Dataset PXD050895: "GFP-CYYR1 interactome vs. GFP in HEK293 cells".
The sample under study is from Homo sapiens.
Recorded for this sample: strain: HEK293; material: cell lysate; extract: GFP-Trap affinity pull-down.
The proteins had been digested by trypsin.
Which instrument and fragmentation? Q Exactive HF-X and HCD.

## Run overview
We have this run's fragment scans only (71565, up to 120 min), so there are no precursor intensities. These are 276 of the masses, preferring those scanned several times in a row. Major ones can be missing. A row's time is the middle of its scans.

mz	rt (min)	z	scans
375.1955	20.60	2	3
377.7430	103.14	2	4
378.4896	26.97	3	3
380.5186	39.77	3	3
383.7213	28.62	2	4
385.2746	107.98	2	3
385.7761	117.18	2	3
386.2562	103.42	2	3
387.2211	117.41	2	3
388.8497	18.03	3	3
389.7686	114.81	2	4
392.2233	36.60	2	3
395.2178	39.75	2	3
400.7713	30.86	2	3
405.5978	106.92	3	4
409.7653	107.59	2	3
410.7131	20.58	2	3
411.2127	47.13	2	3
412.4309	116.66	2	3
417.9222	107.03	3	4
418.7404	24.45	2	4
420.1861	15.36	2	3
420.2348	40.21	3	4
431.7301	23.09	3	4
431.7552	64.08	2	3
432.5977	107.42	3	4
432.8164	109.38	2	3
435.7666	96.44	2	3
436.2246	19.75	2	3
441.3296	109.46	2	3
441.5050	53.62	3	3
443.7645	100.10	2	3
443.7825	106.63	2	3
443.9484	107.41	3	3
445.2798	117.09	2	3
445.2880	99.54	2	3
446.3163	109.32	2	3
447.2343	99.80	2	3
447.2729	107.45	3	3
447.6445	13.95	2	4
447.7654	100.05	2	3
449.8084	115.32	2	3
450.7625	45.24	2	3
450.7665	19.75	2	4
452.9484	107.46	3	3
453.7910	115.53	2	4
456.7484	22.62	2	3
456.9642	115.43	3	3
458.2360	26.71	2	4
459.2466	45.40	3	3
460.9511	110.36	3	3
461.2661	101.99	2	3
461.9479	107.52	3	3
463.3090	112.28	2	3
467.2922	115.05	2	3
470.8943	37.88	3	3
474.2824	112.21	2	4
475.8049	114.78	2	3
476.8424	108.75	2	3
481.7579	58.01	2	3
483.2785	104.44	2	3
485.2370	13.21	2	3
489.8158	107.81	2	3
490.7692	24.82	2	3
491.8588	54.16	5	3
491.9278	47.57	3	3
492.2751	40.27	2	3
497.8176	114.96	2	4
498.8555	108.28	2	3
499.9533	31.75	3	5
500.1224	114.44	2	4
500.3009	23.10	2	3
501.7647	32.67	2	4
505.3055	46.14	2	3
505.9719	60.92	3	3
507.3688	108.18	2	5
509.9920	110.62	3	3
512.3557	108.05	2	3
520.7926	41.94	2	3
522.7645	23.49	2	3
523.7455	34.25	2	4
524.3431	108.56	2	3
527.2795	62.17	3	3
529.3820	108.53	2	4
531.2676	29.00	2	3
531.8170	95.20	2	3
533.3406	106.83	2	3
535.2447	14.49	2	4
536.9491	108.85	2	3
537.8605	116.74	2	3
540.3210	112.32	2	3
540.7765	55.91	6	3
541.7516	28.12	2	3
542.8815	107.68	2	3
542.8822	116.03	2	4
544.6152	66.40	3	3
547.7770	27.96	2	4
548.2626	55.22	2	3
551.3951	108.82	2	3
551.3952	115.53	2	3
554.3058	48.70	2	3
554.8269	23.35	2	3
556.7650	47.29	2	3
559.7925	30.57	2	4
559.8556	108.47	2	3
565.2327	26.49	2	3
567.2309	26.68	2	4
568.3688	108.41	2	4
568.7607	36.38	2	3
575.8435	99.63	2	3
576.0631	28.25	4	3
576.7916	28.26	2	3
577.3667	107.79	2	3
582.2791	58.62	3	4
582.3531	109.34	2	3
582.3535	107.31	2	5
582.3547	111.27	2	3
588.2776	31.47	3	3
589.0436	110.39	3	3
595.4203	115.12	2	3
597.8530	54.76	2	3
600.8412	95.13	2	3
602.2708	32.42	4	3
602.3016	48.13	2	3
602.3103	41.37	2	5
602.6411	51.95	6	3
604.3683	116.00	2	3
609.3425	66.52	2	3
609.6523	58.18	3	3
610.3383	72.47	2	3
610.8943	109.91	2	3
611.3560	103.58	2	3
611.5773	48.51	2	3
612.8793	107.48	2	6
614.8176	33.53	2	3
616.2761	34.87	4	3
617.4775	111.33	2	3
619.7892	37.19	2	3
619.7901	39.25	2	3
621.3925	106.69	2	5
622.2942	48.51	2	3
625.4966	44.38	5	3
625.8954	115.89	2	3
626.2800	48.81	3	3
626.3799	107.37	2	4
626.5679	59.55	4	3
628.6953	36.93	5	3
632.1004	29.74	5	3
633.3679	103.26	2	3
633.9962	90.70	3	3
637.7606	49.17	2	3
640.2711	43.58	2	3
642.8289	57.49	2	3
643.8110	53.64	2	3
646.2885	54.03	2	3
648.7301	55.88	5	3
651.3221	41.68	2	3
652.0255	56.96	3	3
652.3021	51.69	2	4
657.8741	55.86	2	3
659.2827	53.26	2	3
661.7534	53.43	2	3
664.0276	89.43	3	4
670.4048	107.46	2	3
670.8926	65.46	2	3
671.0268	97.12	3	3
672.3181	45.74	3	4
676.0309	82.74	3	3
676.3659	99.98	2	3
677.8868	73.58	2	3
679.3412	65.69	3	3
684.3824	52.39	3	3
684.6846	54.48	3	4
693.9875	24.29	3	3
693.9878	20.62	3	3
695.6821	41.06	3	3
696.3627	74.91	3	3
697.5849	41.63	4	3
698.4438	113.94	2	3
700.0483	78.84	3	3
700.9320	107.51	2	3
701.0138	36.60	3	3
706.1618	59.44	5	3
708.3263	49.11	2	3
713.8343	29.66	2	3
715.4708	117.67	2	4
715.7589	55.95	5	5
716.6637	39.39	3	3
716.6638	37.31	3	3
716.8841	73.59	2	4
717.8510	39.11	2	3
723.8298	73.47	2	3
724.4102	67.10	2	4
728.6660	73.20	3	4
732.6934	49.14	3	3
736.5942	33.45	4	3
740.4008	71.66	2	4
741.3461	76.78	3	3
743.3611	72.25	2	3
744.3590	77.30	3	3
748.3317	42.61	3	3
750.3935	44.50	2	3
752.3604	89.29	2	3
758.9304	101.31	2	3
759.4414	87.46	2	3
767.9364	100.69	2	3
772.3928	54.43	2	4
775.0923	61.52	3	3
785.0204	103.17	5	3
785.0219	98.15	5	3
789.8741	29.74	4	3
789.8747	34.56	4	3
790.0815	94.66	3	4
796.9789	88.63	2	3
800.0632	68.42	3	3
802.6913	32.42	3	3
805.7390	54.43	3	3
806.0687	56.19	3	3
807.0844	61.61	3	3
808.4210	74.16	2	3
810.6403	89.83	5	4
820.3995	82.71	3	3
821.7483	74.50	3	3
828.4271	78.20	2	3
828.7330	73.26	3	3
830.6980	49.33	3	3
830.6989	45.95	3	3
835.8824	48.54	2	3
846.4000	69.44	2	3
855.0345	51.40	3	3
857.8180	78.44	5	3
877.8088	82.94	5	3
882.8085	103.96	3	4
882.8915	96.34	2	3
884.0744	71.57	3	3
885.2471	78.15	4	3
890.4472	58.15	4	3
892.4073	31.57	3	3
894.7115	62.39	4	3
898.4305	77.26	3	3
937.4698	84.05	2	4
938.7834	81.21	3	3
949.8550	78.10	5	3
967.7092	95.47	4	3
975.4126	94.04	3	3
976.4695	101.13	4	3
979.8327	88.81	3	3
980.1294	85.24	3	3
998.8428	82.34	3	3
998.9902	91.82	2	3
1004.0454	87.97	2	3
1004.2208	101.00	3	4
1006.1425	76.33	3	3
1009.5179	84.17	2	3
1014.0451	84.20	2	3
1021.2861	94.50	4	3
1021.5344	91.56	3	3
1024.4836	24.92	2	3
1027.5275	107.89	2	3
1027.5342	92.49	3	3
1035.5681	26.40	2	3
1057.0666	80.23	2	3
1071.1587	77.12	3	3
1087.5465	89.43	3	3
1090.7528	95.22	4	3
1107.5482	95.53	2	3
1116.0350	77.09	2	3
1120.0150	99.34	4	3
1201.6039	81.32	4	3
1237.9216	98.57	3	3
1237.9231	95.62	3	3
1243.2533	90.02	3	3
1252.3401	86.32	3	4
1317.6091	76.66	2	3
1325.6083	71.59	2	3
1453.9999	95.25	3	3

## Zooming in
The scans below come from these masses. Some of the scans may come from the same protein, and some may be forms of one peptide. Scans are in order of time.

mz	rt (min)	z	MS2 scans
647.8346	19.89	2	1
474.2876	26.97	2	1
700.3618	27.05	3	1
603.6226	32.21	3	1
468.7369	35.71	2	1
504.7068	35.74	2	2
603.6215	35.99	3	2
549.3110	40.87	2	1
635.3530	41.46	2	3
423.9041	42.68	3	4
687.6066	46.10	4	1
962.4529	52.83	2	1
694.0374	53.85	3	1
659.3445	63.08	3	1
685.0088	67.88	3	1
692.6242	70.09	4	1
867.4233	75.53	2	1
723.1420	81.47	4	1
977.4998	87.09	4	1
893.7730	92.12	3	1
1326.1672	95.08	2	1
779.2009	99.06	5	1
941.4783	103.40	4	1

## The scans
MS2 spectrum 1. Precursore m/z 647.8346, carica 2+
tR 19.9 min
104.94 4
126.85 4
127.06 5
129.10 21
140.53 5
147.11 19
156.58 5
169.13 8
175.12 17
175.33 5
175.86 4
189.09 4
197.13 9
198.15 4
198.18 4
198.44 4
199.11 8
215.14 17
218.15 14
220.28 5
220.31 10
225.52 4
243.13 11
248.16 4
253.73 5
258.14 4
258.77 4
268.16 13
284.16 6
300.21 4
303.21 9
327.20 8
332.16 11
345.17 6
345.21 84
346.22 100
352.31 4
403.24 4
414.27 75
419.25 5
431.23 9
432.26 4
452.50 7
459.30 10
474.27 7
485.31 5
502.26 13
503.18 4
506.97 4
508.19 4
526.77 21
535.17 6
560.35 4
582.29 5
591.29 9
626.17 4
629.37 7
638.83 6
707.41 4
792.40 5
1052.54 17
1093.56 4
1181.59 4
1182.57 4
Fragment annotation:
* 175.12 = y1
* 215.14 = a2
* 243.13 = b2
* 303.21 = y2
* 345.21 = y5-H2O++
* 432.26 = y3
* 526.77 = y8++
* 560.35 = y4
* 582.29 = y9-H2O++
* 591.29 = y9++
* 638.83 = parent-H2O++
* 707.41 = y5
* 1052.54 = y8
* 1181.59 = y9
Rank 1: IESEEFKEKR
How sure: near certain

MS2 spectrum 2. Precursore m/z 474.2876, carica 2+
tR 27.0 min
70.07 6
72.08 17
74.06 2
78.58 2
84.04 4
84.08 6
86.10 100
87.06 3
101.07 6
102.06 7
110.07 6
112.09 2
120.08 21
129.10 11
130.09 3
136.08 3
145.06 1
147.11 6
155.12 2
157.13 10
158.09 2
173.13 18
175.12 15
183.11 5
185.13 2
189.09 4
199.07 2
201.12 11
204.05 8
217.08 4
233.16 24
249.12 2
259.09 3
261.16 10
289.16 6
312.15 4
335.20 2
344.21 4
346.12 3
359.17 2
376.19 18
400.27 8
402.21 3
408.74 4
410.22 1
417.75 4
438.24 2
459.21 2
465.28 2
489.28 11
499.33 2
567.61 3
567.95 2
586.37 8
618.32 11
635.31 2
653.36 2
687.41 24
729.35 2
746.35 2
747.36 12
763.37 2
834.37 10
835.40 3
Fragment annotation:
* 70.07 = P immonium
* 72.08 = V immonium
* 74.06 = T immonium
* 84.08 = K-NH3 immonium
* 86.10 = L/I immonium
* 112.09 = R-NH3 immonium
* 120.08 = F immonium
* 158.09 = y1-NH3
* 175.12 = y1
* 189.09 = int. TS
* 233.16 = a2
* 249.12 = int. FT
* 261.16 = b2
* 335.20 = y6-H2O++
* 344.21 = y6++
* 400.27 = y3
* 408.74 = y7-H2O++
* 417.75 = y7++
* 465.28 = parent-H2O++
* 499.33 = y4
* 586.37 = y5
* 687.41 = y6
Rank 1: IFTSVPKR
How sure: near certain
Likely also present: LSEELSGGR [z=2] - b2 201.12, y3 289.16, y4 376.19, b4 459.21, y5 489.28, y6 618.32, y7 747.36

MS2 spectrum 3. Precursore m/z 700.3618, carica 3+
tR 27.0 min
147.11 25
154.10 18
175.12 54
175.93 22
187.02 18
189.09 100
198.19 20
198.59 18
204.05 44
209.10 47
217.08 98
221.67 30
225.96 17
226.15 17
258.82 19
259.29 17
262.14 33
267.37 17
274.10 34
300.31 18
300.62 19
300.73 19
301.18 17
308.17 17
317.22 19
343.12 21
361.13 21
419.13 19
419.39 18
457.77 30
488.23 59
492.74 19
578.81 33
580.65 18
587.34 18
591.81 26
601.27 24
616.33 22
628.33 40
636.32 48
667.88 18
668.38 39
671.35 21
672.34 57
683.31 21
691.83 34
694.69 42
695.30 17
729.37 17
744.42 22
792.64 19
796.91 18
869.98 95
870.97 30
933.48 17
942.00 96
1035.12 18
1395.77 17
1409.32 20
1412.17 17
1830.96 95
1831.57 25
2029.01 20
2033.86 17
Fragment annotation:
* 147.11 = y1
* 189.09 = a2
* 217.08 = b2
* 262.14 = y2
* 274.10 = b3
* 343.12 = b4-H2O
* 361.13 = b4
* 457.77 = y8++
* 488.23 = y4
* 616.33 = y5
* 671.35 = y18+++
* 694.69 = parent-NH3+++
* 744.42 = y6
* 869.98 = y15++
* 933.48 = y17-NH3++
* 942.00 = y17++
Rank 1: SEGSPSQRLENAVKKPEDK
How sure: near certain

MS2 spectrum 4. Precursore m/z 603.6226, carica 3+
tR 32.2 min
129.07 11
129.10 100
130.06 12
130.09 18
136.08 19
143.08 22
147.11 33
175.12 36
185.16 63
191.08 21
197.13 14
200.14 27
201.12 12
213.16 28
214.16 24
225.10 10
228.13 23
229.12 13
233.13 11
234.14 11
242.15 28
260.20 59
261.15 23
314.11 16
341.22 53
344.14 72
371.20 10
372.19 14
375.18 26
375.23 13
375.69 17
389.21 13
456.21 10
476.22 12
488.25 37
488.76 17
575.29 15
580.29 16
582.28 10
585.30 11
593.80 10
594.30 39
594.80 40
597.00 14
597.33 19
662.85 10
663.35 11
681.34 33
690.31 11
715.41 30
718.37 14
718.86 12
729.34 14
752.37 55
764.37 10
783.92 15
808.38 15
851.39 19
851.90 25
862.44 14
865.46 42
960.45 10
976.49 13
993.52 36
Fragment annotation:
* 129.10 = y1-H2O
* 130.09 = y1-NH3
* 147.11 = y1
* 191.08 = a2
* 261.15 = y2
* 371.20 = y3-H2O
* 372.19 = y3-NH3
* 389.21 = y3
* 476.22 = b4
* 575.29 = b5
* 585.30 = y5-NH3
* 690.31 = b6
* 715.41 = y6
* 862.44 = y7
Rank 1: SMKEVDEQM[Oxidation]LNVQNK
How sure: very likely

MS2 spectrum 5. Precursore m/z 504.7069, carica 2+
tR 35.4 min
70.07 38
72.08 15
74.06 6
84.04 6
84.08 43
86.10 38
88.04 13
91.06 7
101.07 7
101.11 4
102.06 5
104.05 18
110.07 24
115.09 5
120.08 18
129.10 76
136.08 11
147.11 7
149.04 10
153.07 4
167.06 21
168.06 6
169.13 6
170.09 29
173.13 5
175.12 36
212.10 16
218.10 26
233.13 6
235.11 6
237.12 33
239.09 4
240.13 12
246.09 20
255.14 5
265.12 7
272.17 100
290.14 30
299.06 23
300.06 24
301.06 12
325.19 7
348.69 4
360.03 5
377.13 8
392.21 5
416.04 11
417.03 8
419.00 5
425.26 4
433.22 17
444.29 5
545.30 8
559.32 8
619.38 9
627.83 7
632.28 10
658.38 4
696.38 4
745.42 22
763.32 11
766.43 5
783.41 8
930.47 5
Fragment annotation:
* 70.07 = P immonium
* 88.04 = D immonium
* 104.05 = M immonium
* 175.12 = y1
* 218.10 = a2
* 246.09 = b2
* 255.14 = y2-NH3
* 272.17 = y2
* 377.13 = b3
* 632.28 = y6
* 763.32 = y7
Rank 1: NMMAACDPR
How sure: very likely
Likely also present: KEPNLFSHDAVVR [z=3] - y4 444.29, y5 559.32, y6 696.38, y7 783.41, y8 930.47

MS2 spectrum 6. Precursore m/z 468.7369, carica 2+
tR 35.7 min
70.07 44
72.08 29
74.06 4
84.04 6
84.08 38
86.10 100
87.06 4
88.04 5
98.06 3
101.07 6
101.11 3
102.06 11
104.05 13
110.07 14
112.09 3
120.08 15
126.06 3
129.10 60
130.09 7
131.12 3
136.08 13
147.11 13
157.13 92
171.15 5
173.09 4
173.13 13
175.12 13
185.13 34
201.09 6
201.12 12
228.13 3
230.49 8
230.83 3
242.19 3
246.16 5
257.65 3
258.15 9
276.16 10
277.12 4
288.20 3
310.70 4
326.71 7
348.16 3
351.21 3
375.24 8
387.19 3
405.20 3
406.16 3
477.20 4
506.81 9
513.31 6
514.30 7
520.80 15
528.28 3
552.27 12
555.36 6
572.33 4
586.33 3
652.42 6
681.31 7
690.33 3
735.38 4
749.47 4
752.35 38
Fragment annotation:
* 84.04 = E-H2O immonium
* 84.08 = K-NH3 immonium
* 86.10 = L/I immonium
* 101.11 = K immonium
* 102.06 = E immonium
* 120.08 = F immonium
* 129.10 = y1-H2O
* 130.09 = y1-NH3
* 147.11 = y1
* 157.13 = a2
* 173.09 = int. AE-CO
* 185.13 = b2
* 201.09 = int. AE
* 258.15 = y2-H2O
* 276.16 = y2
* 277.12 = int. EF
* 348.16 = int. AEF
* 387.19 = y3-H2O
* 405.20 = y3
* 406.16 = int. EFE
* 477.20 = int. AEFE
* 552.27 = y4
* 681.31 = y5
* 752.35 = y6
Rank 1: ALAEFEEK
How sure: near certain

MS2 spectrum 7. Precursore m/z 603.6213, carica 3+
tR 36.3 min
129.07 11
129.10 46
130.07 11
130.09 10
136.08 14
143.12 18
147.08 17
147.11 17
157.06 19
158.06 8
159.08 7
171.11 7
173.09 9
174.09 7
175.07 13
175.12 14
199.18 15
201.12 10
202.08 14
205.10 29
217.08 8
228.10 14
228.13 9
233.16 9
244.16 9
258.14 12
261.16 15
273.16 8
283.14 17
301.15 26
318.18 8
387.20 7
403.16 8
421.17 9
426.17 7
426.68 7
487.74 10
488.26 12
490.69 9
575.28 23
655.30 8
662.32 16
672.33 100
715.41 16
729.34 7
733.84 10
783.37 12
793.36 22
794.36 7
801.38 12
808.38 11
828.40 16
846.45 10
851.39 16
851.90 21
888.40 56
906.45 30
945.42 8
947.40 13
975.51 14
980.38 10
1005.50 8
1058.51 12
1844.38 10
Same precursor as scan 4, but 4 min later. Recurring here: that scan's b5, y1, y2 and y6.
Fragment annotation:
* 129.10 = y1-H2O
* 130.09 = y1-NH3
* 147.11 = y1
* 261.16 = y2
* 575.28 = b5
* 715.41 = y6
* 947.40 = b8
Rank 1: SMKEVDEQM[Oxidation]LNVQNK
How sure: likely
Runners-up: SM[Oxidation]KEVDEQMLNVQNK [long shot]

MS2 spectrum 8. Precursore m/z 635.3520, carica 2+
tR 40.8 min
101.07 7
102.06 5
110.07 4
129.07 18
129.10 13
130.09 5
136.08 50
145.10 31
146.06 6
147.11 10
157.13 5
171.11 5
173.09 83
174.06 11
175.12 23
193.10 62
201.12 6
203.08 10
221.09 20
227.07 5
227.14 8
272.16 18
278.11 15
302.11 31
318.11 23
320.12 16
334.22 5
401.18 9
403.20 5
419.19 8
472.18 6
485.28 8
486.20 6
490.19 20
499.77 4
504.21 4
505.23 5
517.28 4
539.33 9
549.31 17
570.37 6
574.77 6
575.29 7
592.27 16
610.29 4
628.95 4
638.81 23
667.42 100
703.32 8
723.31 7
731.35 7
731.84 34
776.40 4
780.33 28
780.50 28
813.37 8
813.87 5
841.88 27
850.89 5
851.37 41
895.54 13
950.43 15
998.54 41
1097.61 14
Fragment annotation:
* 129.10 = y1-H2O
* 130.09 = y1-NH3
* 145.10 = a2
* 147.11 = y1
* 173.09 = b2
* 272.16 = b3
* 318.11 = int. VCD
* 334.22 = y6++
* 472.18 = b5-H2O
* 490.19 = b5
* 499.77 = y9++
* 549.31 = y10++
* 570.37 = y5
* 667.42 = y6
* 780.50 = y7
* 895.54 = y8
* 998.54 = y9
* 1097.61 = y10
Rank 1: TAVCDIPPRGLK
How sure: near certain

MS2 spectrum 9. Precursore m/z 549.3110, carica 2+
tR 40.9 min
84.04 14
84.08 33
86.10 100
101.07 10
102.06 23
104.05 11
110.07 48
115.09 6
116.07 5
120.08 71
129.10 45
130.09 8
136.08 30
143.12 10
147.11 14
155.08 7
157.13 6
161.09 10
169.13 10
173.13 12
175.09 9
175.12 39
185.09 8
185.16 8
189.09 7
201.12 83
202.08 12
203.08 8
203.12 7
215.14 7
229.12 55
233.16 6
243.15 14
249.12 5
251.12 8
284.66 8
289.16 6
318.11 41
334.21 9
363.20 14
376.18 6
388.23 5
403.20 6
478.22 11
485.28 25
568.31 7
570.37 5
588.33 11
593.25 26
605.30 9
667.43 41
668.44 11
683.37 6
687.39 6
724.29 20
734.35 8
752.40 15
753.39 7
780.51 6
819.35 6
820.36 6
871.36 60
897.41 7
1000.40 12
Against scan 8, this peptide measures about 172.08 Da lighter. Recurring here: that scan's y1, y5, y6, y6++ and y7. Shifted by that mass: that scan's b5 to 318.11 (b3 here).
Fragment annotation:
* 84.08 = K-NH3 immonium
* 86.10 = L/I immonium
* 129.10 = y1-H2O
* 130.09 = y1-NH3
* 147.11 = y1
* 175.09 = a2
* 203.08 = b2
* 318.11 = b3
* 334.21 = y6++
* 570.37 = y5
* 667.43 = y6
* 780.51 = y7
Rank 1: VCDIPPRGLK
How sure: likely

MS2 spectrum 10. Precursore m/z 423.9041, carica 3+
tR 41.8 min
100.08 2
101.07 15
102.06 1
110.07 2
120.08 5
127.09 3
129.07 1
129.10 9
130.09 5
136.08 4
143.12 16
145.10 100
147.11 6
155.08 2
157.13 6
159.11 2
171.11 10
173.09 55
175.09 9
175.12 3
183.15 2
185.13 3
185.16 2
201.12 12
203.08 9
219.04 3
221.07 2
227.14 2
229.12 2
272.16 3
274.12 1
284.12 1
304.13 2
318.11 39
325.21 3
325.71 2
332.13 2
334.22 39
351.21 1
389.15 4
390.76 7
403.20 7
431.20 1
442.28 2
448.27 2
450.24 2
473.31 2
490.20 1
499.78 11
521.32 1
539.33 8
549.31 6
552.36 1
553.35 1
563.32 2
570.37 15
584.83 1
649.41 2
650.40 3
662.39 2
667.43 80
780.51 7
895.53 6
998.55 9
Same neutral mass as scan 8, at another charge. Recurring here: scan 8's y5, y6, y6++, y7, y8, y9, y9++ and y10++.
Fragment annotation:
* 129.10 = y1-H2O
* 130.09 = y1-NH3
* 143.12 = int. AV-CO
* 145.10 = a2
* 147.11 = y1
* 155.08 = b2-H2O
* 159.11 = y3++
* 171.11 = int. AV
* 173.09 = b2
* 175.09 = int. VC-CO
* 201.12 = int. DI-CO
* 203.08 = int. VC
* 219.04 = int. CD
* 229.12 = int. DI
* 272.16 = b3
* 274.12 = int. AVC
* 318.11 = int. VCD
* 332.13 = int. CDI
* 334.22 = y6++
* 351.21 = int. PPR
* 389.15 = int. AVCD
* 390.76 = y7++
* 431.20 = int. VCDI
* 448.27 = y8++
* 490.20 = b5
* 499.78 = y9++
* 521.32 = int. PPRGL
* 549.31 = y10++
* 553.35 = y5-NH3
* 570.37 = y5
* 584.83 = y11++
* 650.40 = y6-NH3
* 667.43 = y6
* 780.51 = y7
* 895.53 = y8
* 998.55 = y9
Rank 1: TAVCDIPPRGLK
How sure: near certain

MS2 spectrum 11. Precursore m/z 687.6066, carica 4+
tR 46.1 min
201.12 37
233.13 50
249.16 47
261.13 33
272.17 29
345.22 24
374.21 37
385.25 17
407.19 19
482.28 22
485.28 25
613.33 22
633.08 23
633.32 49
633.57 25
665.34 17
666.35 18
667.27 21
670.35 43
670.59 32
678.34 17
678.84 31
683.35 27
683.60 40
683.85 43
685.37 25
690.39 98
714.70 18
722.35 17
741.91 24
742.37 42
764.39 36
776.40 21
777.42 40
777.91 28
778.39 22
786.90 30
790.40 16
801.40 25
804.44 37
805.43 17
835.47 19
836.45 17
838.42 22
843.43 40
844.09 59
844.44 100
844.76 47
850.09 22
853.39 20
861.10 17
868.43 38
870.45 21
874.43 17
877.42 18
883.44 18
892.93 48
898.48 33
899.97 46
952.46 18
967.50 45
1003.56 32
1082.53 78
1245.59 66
Fragment annotation:
* 201.12 = b2
* 233.13 = y4-NH3++
* 345.22 = y3
* 482.28 = y4
* 613.33 = y5
* 683.35 = parent-NH3++++
* 683.60 = parent-NH3++++ isotope
* 683.85 = parent-NH3++++ 2nd isotope
* 685.37 = y11++
* 722.35 = b6
* 741.91 = y12++
* 742.37 = y6
* 764.39 = y19+++
* 777.42 = y13++
* 853.39 = b7
* 870.45 = y7
* 874.43 = b15-NH3++
* 898.48 = y15++
* 952.46 = b8
Rank 1: TVQQHQMVNQALKEEIKEMHGLR
How sure: near certain

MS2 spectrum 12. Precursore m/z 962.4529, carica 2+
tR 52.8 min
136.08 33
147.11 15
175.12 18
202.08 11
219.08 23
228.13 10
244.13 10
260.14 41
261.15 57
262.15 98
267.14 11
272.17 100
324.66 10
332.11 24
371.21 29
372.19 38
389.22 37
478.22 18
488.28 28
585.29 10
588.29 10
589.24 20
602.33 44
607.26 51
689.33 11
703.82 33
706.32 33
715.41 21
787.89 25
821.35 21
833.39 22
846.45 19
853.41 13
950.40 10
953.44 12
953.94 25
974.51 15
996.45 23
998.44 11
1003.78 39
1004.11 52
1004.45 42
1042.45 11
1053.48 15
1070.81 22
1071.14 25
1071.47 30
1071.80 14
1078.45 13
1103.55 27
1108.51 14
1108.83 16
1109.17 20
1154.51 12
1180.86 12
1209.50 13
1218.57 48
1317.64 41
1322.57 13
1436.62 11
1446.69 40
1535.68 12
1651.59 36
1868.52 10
Relative to scan 4, the neutral mass is about 115.05 Da heavier. The peaks in common include that scan's y1, y2, y3 and y6.
Fragment annotation:
* 147.11 = y1
* 219.08 = b2
* 228.13 = int. LN
* 244.13 = y2-NH3
* 260.14 = int. MK
* 261.15 = y2
* 332.11 = b3-H2O
* 371.21 = y3-H2O
* 372.19 = y3-NH3
* 389.22 = y3
* 478.22 = b4
* 488.28 = y4
* 585.29 = y5-NH3
* 589.24 = b5-H2O
* 602.33 = y5
* 607.26 = b5
* 706.32 = b6
* 715.41 = y6
* 787.89 = y13++
* 821.35 = b7
* 846.45 = y7
* 853.41 = y14++
* 950.40 = b8
* 953.44 = parent-H2O++
* 953.94 = parent-NH3++
* 974.51 = y8
* 1078.45 = b9
* 1103.55 = y9
* 1209.50 = b10
* 1218.57 = y10
* 1317.64 = y11
* 1322.57 = b11
* 1436.62 = b12
* 1446.69 = y12
* 1535.68 = b13
Rank 1: MSMKEVDEQMLNVQNK
How sure: near certain

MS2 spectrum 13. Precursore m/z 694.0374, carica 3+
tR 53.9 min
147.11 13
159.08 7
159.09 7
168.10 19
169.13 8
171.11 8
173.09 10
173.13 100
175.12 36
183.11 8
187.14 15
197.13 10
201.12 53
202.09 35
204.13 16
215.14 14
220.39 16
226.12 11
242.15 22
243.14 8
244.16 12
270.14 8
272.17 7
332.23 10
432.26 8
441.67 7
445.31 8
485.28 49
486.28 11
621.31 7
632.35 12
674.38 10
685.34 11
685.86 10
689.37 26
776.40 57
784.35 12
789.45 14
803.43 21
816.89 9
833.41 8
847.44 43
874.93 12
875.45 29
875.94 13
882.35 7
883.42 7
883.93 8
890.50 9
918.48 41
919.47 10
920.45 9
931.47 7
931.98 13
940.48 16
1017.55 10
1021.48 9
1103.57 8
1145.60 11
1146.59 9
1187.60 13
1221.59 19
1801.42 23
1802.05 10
Fragment annotation:
* 147.11 = y1
* 173.13 = a2
* 183.11 = b2-H2O
* 201.12 = b2
* 204.13 = y2
* 332.23 = y3
* 445.31 = y4
* 674.38 = y6
* 689.37 = b6-H2O
* 803.43 = y7
* 874.93 = b15++
* 875.45 = y15-NH3++
* 931.98 = y16-NH3++
* 940.48 = y16++
* 1017.55 = y9
* 1146.59 = y10
Rank 1: SIIQQHNLETLENDIKGK
How sure: near certain

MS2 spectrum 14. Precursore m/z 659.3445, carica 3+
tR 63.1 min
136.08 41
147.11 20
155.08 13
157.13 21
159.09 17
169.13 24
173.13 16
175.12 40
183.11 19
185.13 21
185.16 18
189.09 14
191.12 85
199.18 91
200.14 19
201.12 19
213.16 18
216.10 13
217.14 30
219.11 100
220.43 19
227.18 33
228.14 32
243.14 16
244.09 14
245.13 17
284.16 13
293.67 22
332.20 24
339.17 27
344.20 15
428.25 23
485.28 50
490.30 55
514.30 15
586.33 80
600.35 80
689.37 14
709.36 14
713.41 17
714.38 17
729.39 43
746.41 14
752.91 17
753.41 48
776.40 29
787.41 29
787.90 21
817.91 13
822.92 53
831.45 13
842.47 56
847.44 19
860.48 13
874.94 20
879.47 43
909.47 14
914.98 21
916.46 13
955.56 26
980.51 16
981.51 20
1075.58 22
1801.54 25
Fragment annotation:
* 175.12 = y1
* 191.12 = a2
* 219.11 = b2
* 243.14 = y4-H2O++
* 332.20 = b3
* 485.28 = y4-H2O
* 600.35 = y5
* 729.39 = y6
* 787.41 = y14++
* 822.92 = y15++
* 842.47 = y7
* 879.47 = y16++
* 914.98 = y17++
* 955.56 = y8
Rank 1: FALACNASDKIIEPIQSR
How sure: near certain

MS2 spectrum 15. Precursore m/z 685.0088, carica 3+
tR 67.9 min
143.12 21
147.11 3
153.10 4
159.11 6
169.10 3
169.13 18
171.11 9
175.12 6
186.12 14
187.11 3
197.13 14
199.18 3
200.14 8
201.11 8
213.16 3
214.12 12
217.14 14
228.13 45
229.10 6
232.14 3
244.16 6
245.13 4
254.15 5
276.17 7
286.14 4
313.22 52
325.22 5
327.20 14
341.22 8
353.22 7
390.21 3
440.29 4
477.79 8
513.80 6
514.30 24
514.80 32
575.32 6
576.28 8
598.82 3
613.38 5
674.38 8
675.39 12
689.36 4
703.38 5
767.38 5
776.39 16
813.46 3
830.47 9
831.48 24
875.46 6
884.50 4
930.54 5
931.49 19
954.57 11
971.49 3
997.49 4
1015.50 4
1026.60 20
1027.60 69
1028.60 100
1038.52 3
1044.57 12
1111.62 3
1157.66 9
Fragment annotation:
* 175.12 = y1
* 232.14 = y2
* 689.36 = y6
* 767.38 = b7
* 776.39 = y7
* 875.46 = y8
* 997.49 = b9-H2O
* 1015.50 = b9
* 1038.52 = y9
Rank 1: YRAASAFFTYVSLSQEGR
How sure: very likely
Likely also present: LGGIPVGVVAVETR [z=2] - b2 171.11, b3 228.13, y2 276.17, b4 341.22, y5 575.32, y6 674.38, y8 830.47, y10 1026.60

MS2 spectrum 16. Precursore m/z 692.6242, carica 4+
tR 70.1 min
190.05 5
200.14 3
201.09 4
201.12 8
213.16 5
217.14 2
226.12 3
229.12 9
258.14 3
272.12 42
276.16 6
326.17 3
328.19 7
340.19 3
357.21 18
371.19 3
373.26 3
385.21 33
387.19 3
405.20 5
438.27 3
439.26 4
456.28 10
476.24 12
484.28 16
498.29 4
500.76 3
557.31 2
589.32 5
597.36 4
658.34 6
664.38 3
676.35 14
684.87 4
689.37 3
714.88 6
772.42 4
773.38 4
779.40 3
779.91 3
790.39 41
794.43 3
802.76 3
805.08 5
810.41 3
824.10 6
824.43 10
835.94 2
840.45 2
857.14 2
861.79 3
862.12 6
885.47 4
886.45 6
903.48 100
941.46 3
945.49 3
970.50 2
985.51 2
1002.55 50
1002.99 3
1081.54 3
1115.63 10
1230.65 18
Fragment annotation:
* 373.26 = y3
* 658.34 = y12++
* 714.88 = y13++
* 779.40 = y14++
* 779.91 = y14++ isotope
* 805.08 = y22+++
* 824.10 = y23+++
* 824.43 = y23+++ isotope
* 835.94 = y15++
* 861.79 = y24+++
* 862.12 = y24+++ isotope
Rank 1: ALLGPALKDAM[Oxidation]LELNASNDRGIDVVR
How sure: very likely

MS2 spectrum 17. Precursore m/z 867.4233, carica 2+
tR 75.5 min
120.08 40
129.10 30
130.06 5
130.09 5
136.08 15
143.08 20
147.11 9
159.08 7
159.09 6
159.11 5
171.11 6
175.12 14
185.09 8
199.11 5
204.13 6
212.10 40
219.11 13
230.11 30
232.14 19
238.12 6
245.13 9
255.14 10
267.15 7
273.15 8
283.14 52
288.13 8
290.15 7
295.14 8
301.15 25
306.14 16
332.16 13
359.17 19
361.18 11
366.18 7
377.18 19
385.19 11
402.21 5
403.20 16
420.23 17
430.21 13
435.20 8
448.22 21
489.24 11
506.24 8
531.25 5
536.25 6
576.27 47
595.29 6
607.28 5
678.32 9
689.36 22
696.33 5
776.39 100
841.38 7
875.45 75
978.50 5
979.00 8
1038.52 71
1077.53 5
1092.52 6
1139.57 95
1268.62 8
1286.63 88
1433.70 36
Compared with scan 15, the neutral mass is about 319.17 Da lighter. The peaks in common include that scan's y1, y2, y6, y7, y8 and y9. Moved by the same mass: scan 15's b7 to 448.22 (b5 here), b9 to 696.33 (b7 here).
Fragment annotation:
* 120.08 = F immonium
* 136.08 = Y immonium
* 143.08 = b2
* 159.08 = int. AS
* 175.12 = y1
* 212.10 = b3-H2O
* 219.11 = int. AF
* 230.11 = b3
* 232.14 = y2
* 267.15 = int. FF-CO
* 273.15 = a4
* 283.14 = b4-H2O
* 288.13 = int. SAF-H2O
* 295.14 = int. FF
* 301.15 = b4
* 306.14 = int. SAF
* 361.18 = y3
* 366.18 = int. AFF
* 377.18 = int. ASAF
* 420.23 = a5
* 430.21 = b5-H2O
* 448.22 = b5
* 489.24 = y4
* 576.27 = y5
* 595.29 = b6
* 678.32 = b7-H2O
* 689.36 = y6
* 696.33 = b7
* 776.39 = y7
* 841.38 = b8-H2O
* 875.45 = y8
* 1038.52 = y9
* 1139.57 = y10
* 1268.62 = y11-H2O
* 1286.63 = y11
* 1433.70 = y12
Rank 1: AASAFFTYVSLSQEGR
How sure: very likely

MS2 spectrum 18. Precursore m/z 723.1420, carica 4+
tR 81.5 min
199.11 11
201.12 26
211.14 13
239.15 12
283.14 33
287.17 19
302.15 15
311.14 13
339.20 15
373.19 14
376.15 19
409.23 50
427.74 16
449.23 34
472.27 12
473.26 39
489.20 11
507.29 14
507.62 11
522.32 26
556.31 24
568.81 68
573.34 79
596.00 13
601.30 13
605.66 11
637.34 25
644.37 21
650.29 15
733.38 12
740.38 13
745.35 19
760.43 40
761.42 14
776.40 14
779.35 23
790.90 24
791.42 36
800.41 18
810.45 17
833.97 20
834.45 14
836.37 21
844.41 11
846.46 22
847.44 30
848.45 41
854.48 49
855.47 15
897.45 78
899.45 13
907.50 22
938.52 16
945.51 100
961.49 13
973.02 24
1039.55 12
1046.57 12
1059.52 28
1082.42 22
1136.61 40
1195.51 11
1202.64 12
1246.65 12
Fragment annotation:
* 287.17 = y5++
* 302.15 = int. PGF
* 373.19 = int. PGFA
* 473.26 = y9++
* 507.29 = b13+++
* 556.31 = b14+++
* 573.34 = y5
* 644.37 = y6
* 760.43 = b13++
* 833.97 = b14++
* 848.45 = y8
* 907.50 = b15++
* 945.51 = y9
* 973.02 = b16++
* 1059.52 = y10-NH3
Rank 1: KLAVNM[Oxidation]VPFPRLHFFMPGFAPLTSR
How sure: very likely

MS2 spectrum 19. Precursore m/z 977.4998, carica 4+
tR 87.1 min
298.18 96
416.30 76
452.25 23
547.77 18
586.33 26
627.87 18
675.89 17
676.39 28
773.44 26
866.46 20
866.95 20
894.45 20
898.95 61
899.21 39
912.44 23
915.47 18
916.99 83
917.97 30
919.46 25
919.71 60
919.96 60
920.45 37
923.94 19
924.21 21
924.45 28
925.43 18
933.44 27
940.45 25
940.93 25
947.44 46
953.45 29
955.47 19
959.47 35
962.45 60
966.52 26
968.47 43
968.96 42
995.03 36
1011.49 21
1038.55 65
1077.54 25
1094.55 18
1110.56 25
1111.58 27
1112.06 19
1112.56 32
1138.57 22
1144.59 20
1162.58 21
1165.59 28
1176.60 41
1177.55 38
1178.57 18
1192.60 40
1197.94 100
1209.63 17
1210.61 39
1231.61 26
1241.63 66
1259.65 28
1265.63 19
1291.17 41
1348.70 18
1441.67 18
Fragment annotation:
* 298.18 = b3-H2O
* 416.30 = y3
* 866.46 = y15++
* 916.99 = y16++
* 966.52 = y17++
* 995.03 = y18++
* 1038.55 = y19++
* 1077.54 = y30+++
* 1112.06 = y20++
* 1112.56 = y20++ isotope
* 1162.58 = y21++
* 1165.59 = y32+++
* 1197.94 = y33+++
* 1231.61 = y34+++
* 1241.63 = y23++
* 1291.17 = y24++
Rank 1: LTTPTYGDLNHLVSATM[Oxidation]SGVTTCLRFPGQLNADLRK
How sure: very likely

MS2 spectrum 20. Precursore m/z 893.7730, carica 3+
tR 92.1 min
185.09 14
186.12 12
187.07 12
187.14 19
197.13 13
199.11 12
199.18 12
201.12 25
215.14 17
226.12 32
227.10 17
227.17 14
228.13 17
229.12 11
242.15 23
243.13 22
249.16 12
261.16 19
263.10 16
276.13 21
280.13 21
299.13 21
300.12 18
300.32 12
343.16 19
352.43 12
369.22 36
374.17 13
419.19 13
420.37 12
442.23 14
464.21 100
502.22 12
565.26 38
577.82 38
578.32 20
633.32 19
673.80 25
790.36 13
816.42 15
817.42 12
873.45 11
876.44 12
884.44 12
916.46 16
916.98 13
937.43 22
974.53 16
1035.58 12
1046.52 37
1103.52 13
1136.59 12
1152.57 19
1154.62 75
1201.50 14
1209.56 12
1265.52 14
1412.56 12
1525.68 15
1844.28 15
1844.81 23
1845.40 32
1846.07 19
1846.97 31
Fragment annotation:
* 369.22 = y3
* 502.22 = b11++
* 577.82 = y10++
* 816.42 = y7
* 916.46 = y16-NH3++
* 1154.62 = y10
* 1265.52 = b13
* 1412.56 = b14
* 1525.68 = b15
Rank 1: GSDESIGKGDGFDFLPQLNSVFPPR
How sure: toss-up

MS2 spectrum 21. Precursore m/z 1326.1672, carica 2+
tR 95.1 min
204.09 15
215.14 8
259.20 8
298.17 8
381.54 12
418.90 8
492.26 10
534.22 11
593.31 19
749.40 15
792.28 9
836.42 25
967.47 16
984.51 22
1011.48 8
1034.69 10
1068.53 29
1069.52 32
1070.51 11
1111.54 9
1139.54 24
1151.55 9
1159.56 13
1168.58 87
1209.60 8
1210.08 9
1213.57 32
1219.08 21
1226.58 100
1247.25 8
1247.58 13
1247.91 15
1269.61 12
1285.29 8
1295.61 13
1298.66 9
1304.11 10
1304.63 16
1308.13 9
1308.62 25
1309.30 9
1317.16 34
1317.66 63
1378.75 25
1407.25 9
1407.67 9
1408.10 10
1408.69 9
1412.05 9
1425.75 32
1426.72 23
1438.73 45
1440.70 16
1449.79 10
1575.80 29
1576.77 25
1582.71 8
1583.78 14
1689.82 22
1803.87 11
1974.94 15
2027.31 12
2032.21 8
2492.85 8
Fragment annotation:
* 215.14 = b2
* 298.17 = b3-H2O
* 492.26 = y4
* 534.22 = int. PTYGD
* 593.31 = y5
* 749.40 = y7
* 836.42 = y8
* 967.47 = y9
* 1068.53 = y10
* 1069.52 = y20++
* 1111.54 = y21-NH3++
* 1139.54 = y11
* 1159.56 = y22-H2O++
* 1168.58 = y22++
* 1210.08 = y23-H2O++
* 1213.57 = b11
* 1219.08 = y23++
* 1226.58 = y12
* 1269.61 = y24++
* 1308.62 = y13-NH3
* 1317.16 = parent-H2O++
* 1317.66 = parent-NH3++
* 1408.69 = b13-NH3
* 1425.75 = b13
* 1438.73 = y14
* 1575.80 = y15
* 1583.78 = b15
* 1689.82 = y16
* 1974.94 = y19
Rank 1: LTTPTYGDLNHLVSATMSGVTTCLR
How sure: near certain

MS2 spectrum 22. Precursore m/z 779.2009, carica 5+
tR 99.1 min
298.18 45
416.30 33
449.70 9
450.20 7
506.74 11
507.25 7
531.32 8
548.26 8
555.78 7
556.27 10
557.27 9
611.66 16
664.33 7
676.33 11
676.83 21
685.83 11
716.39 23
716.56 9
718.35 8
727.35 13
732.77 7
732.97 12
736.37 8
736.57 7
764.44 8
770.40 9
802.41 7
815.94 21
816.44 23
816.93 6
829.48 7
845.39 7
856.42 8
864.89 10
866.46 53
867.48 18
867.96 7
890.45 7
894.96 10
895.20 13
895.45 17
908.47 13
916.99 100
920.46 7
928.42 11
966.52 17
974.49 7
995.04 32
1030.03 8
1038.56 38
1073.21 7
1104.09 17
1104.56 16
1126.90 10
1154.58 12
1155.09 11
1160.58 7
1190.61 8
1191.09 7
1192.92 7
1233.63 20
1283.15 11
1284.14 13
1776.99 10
Compared with scan 19, the neutral mass is about 15.00 Da lighter. Recurring here: that scan's y3, y15++, y16++, y17++, y18++ and y19++. Shifted by that mass, divided by the ion's charge: scan 19's y32+++ to 1160.58, y33+++ to 1192.92.
Fragment annotation:
* 298.18 = b3-H2O
* 416.30 = y3
* 531.32 = y4
* 611.66 = y16+++
* 664.33 = b12++
* 736.37 = y34^5
* 736.57 = y34^5 isotope
* 764.44 = y13++
* 815.94 = y14++
* 816.44 = y14++ isotope
* 829.48 = y7
* 866.46 = y15++
* 908.47 = y16-NH3++
* 916.99 = y16++
* 966.52 = y17++
* 995.04 = y18++
* 1030.03 = y19-NH3++
* 1038.56 = y19++
* 1104.09 = y20++
* 1126.90 = y31+++
* 1154.58 = y21++
* 1160.58 = y32+++
* 1192.92 = y33+++
* 1233.63 = y23++
* 1283.15 = y24++
Rank 1: LTTPTYGDLN[Deamidated]HLVSATMSGVTTCLRFPGQLNADLRK
How sure: likely
Runners-up: LTTPTYGDLNHLVSATMSGVTTCLRFPGQLNADLRK with an M+1 precursor [long shot]

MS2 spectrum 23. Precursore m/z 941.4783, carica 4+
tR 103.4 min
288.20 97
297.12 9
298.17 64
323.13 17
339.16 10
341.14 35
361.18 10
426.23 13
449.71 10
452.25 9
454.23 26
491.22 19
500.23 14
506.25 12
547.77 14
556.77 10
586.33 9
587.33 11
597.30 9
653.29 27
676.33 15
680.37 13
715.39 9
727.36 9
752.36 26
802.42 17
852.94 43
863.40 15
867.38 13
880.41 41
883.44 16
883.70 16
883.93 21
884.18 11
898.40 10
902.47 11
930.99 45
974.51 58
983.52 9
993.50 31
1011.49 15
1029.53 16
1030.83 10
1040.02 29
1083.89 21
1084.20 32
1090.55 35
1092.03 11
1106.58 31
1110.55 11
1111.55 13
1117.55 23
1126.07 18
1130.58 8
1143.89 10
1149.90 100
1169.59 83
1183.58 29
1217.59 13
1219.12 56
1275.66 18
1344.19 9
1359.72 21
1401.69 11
Against scan 19, this peptide measures about 144.09 Da lighter. Shifted by that mass, divided by the ion's charge: scan 19's y20++ to 1040.02 (y19++ here), y21++ to 1090.55 (y20++ here), y23++ to 1169.59 (y22++ here), y24++ to 1219.12 (y23++ here), y30+++ to 1029.53 (y29+++ here).
Fragment annotation:
* 288.20 = y2
* 298.17 = b3-H2O
* 727.36 = y20+++
* 802.42 = y14++
* 852.94 = y15++
* 902.47 = y16++
* 930.99 = y17++
* 974.51 = y18++
* 983.52 = y9
* 1029.53 = y29+++
* 1040.02 = y19++
* 1083.89 = y30+++
* 1090.55 = y20++
* 1117.55 = y31+++
* 1126.07 = y21++
* 1130.58 = y10
* 1149.90 = y32+++
* 1169.59 = y22++
* 1183.58 = y33+++
* 1219.12 = y23++
* 1275.66 = y24++
* 1344.19 = y25++
Rank 1: LTTPTYGDLNHLVSATMSGVTTCLRFPGQLNADLR
How sure: near certain

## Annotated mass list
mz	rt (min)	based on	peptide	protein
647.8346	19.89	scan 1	IESEEFKEKR	BOLA3
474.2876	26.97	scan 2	IFTSVPKR	BOLA3
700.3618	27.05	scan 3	SEGSPSQRLENAVKKPEDK	MAP4K4
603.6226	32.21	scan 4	SMKEVDEQM[Oxidation]LNVQNK	TUBB (or a close relative)
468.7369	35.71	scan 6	ALAEFEEK	FAM133B (or a close relative)
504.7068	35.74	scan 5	NMMAACDPR	TUBB (or a close relative)
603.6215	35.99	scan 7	SMKEVDEQM[Oxidation]LNVQNK (uncertain)	TUBB (or a close relative), if the peptide is right
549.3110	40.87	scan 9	VCDIPPRGLK (uncertain)	TUBB (or a close relative), if the peptide is right
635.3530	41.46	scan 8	TAVCDIPPRGLK	TUBB (or a close relative)
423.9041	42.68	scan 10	TAVCDIPPRGLK	TUBB (or a close relative)
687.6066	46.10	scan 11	TVQQHQMVNQALKEEIKEMHGLR	BOLA3
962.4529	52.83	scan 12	MSMKEVDEQMLNVQNK	TUBB (or a close relative)
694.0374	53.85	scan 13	SIIQQHNLETLENDIKGK	PIK3C2A
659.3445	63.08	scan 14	FALACNASDKIIEPIQSR	RFC2
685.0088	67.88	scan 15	YRAASAFFTYVSLSQEGR	ACOT7
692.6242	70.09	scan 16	ALLGPALKDAM[Oxidation]LELNASNDRGIDVVR	RFC2
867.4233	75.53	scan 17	AASAFFTYVSLSQEGR	ACOT7
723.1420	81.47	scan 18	KLAVNM[Oxidation]VPFPRLHFFMPGFAPLTSR	TUBB (or a close relative)
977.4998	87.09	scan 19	LTTPTYGDLNHLVSATM[Oxidation]SGVTTCLRFPGQLNADLRK	TUBB (or a close relative)
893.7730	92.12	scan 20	GSDESIGKGDGFDFLPQLNSVFPPR (uncertain)	NEDD1, if the peptide is right
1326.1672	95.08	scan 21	LTTPTYGDLNHLVSATMSGVTTCLR	TUBB (or a close relative)
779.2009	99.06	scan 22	LTTPTYGDLN[Deamidated]HLVSATMSGVTTCLRFPGQLNADLRK (uncertain)	TUBB (or a close relative), if the peptide is right
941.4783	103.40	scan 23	LTTPTYGDLNHLVSATMSGVTTCLRFPGQLNADLR	TUBB (or a close relative)

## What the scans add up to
- Scans 1, 2 and 11: 3 peptides of BolA-like protein 3 (BOLA3, Q53S33). These scans cover residues 67-107 of its 107 residues.
- Scans 4, 5, 8, 10, 12, 18, 19, 21 and 23: 8 peptides of Tubulin beta chain (TUBB, P07437). These scans cover residues 217-276, 298-306, 321-336 and 351-362 of its 444 residues. Each could also come from a close relative. Scans 7, 9 and 22 may belong here too.
- Scans 14 and 16: 2 peptides of Replication factor C subunit 2 (RFC2, P35250). These scans cover residues 92-117 and 167-184 of its 354 residues.
- Scans 15 and 17: 2 peptides of Cytosolic acyl coenzyme A thioester hydrolase (ACOT7, O00154). These scans cover residues 323-340 of its 380 residues.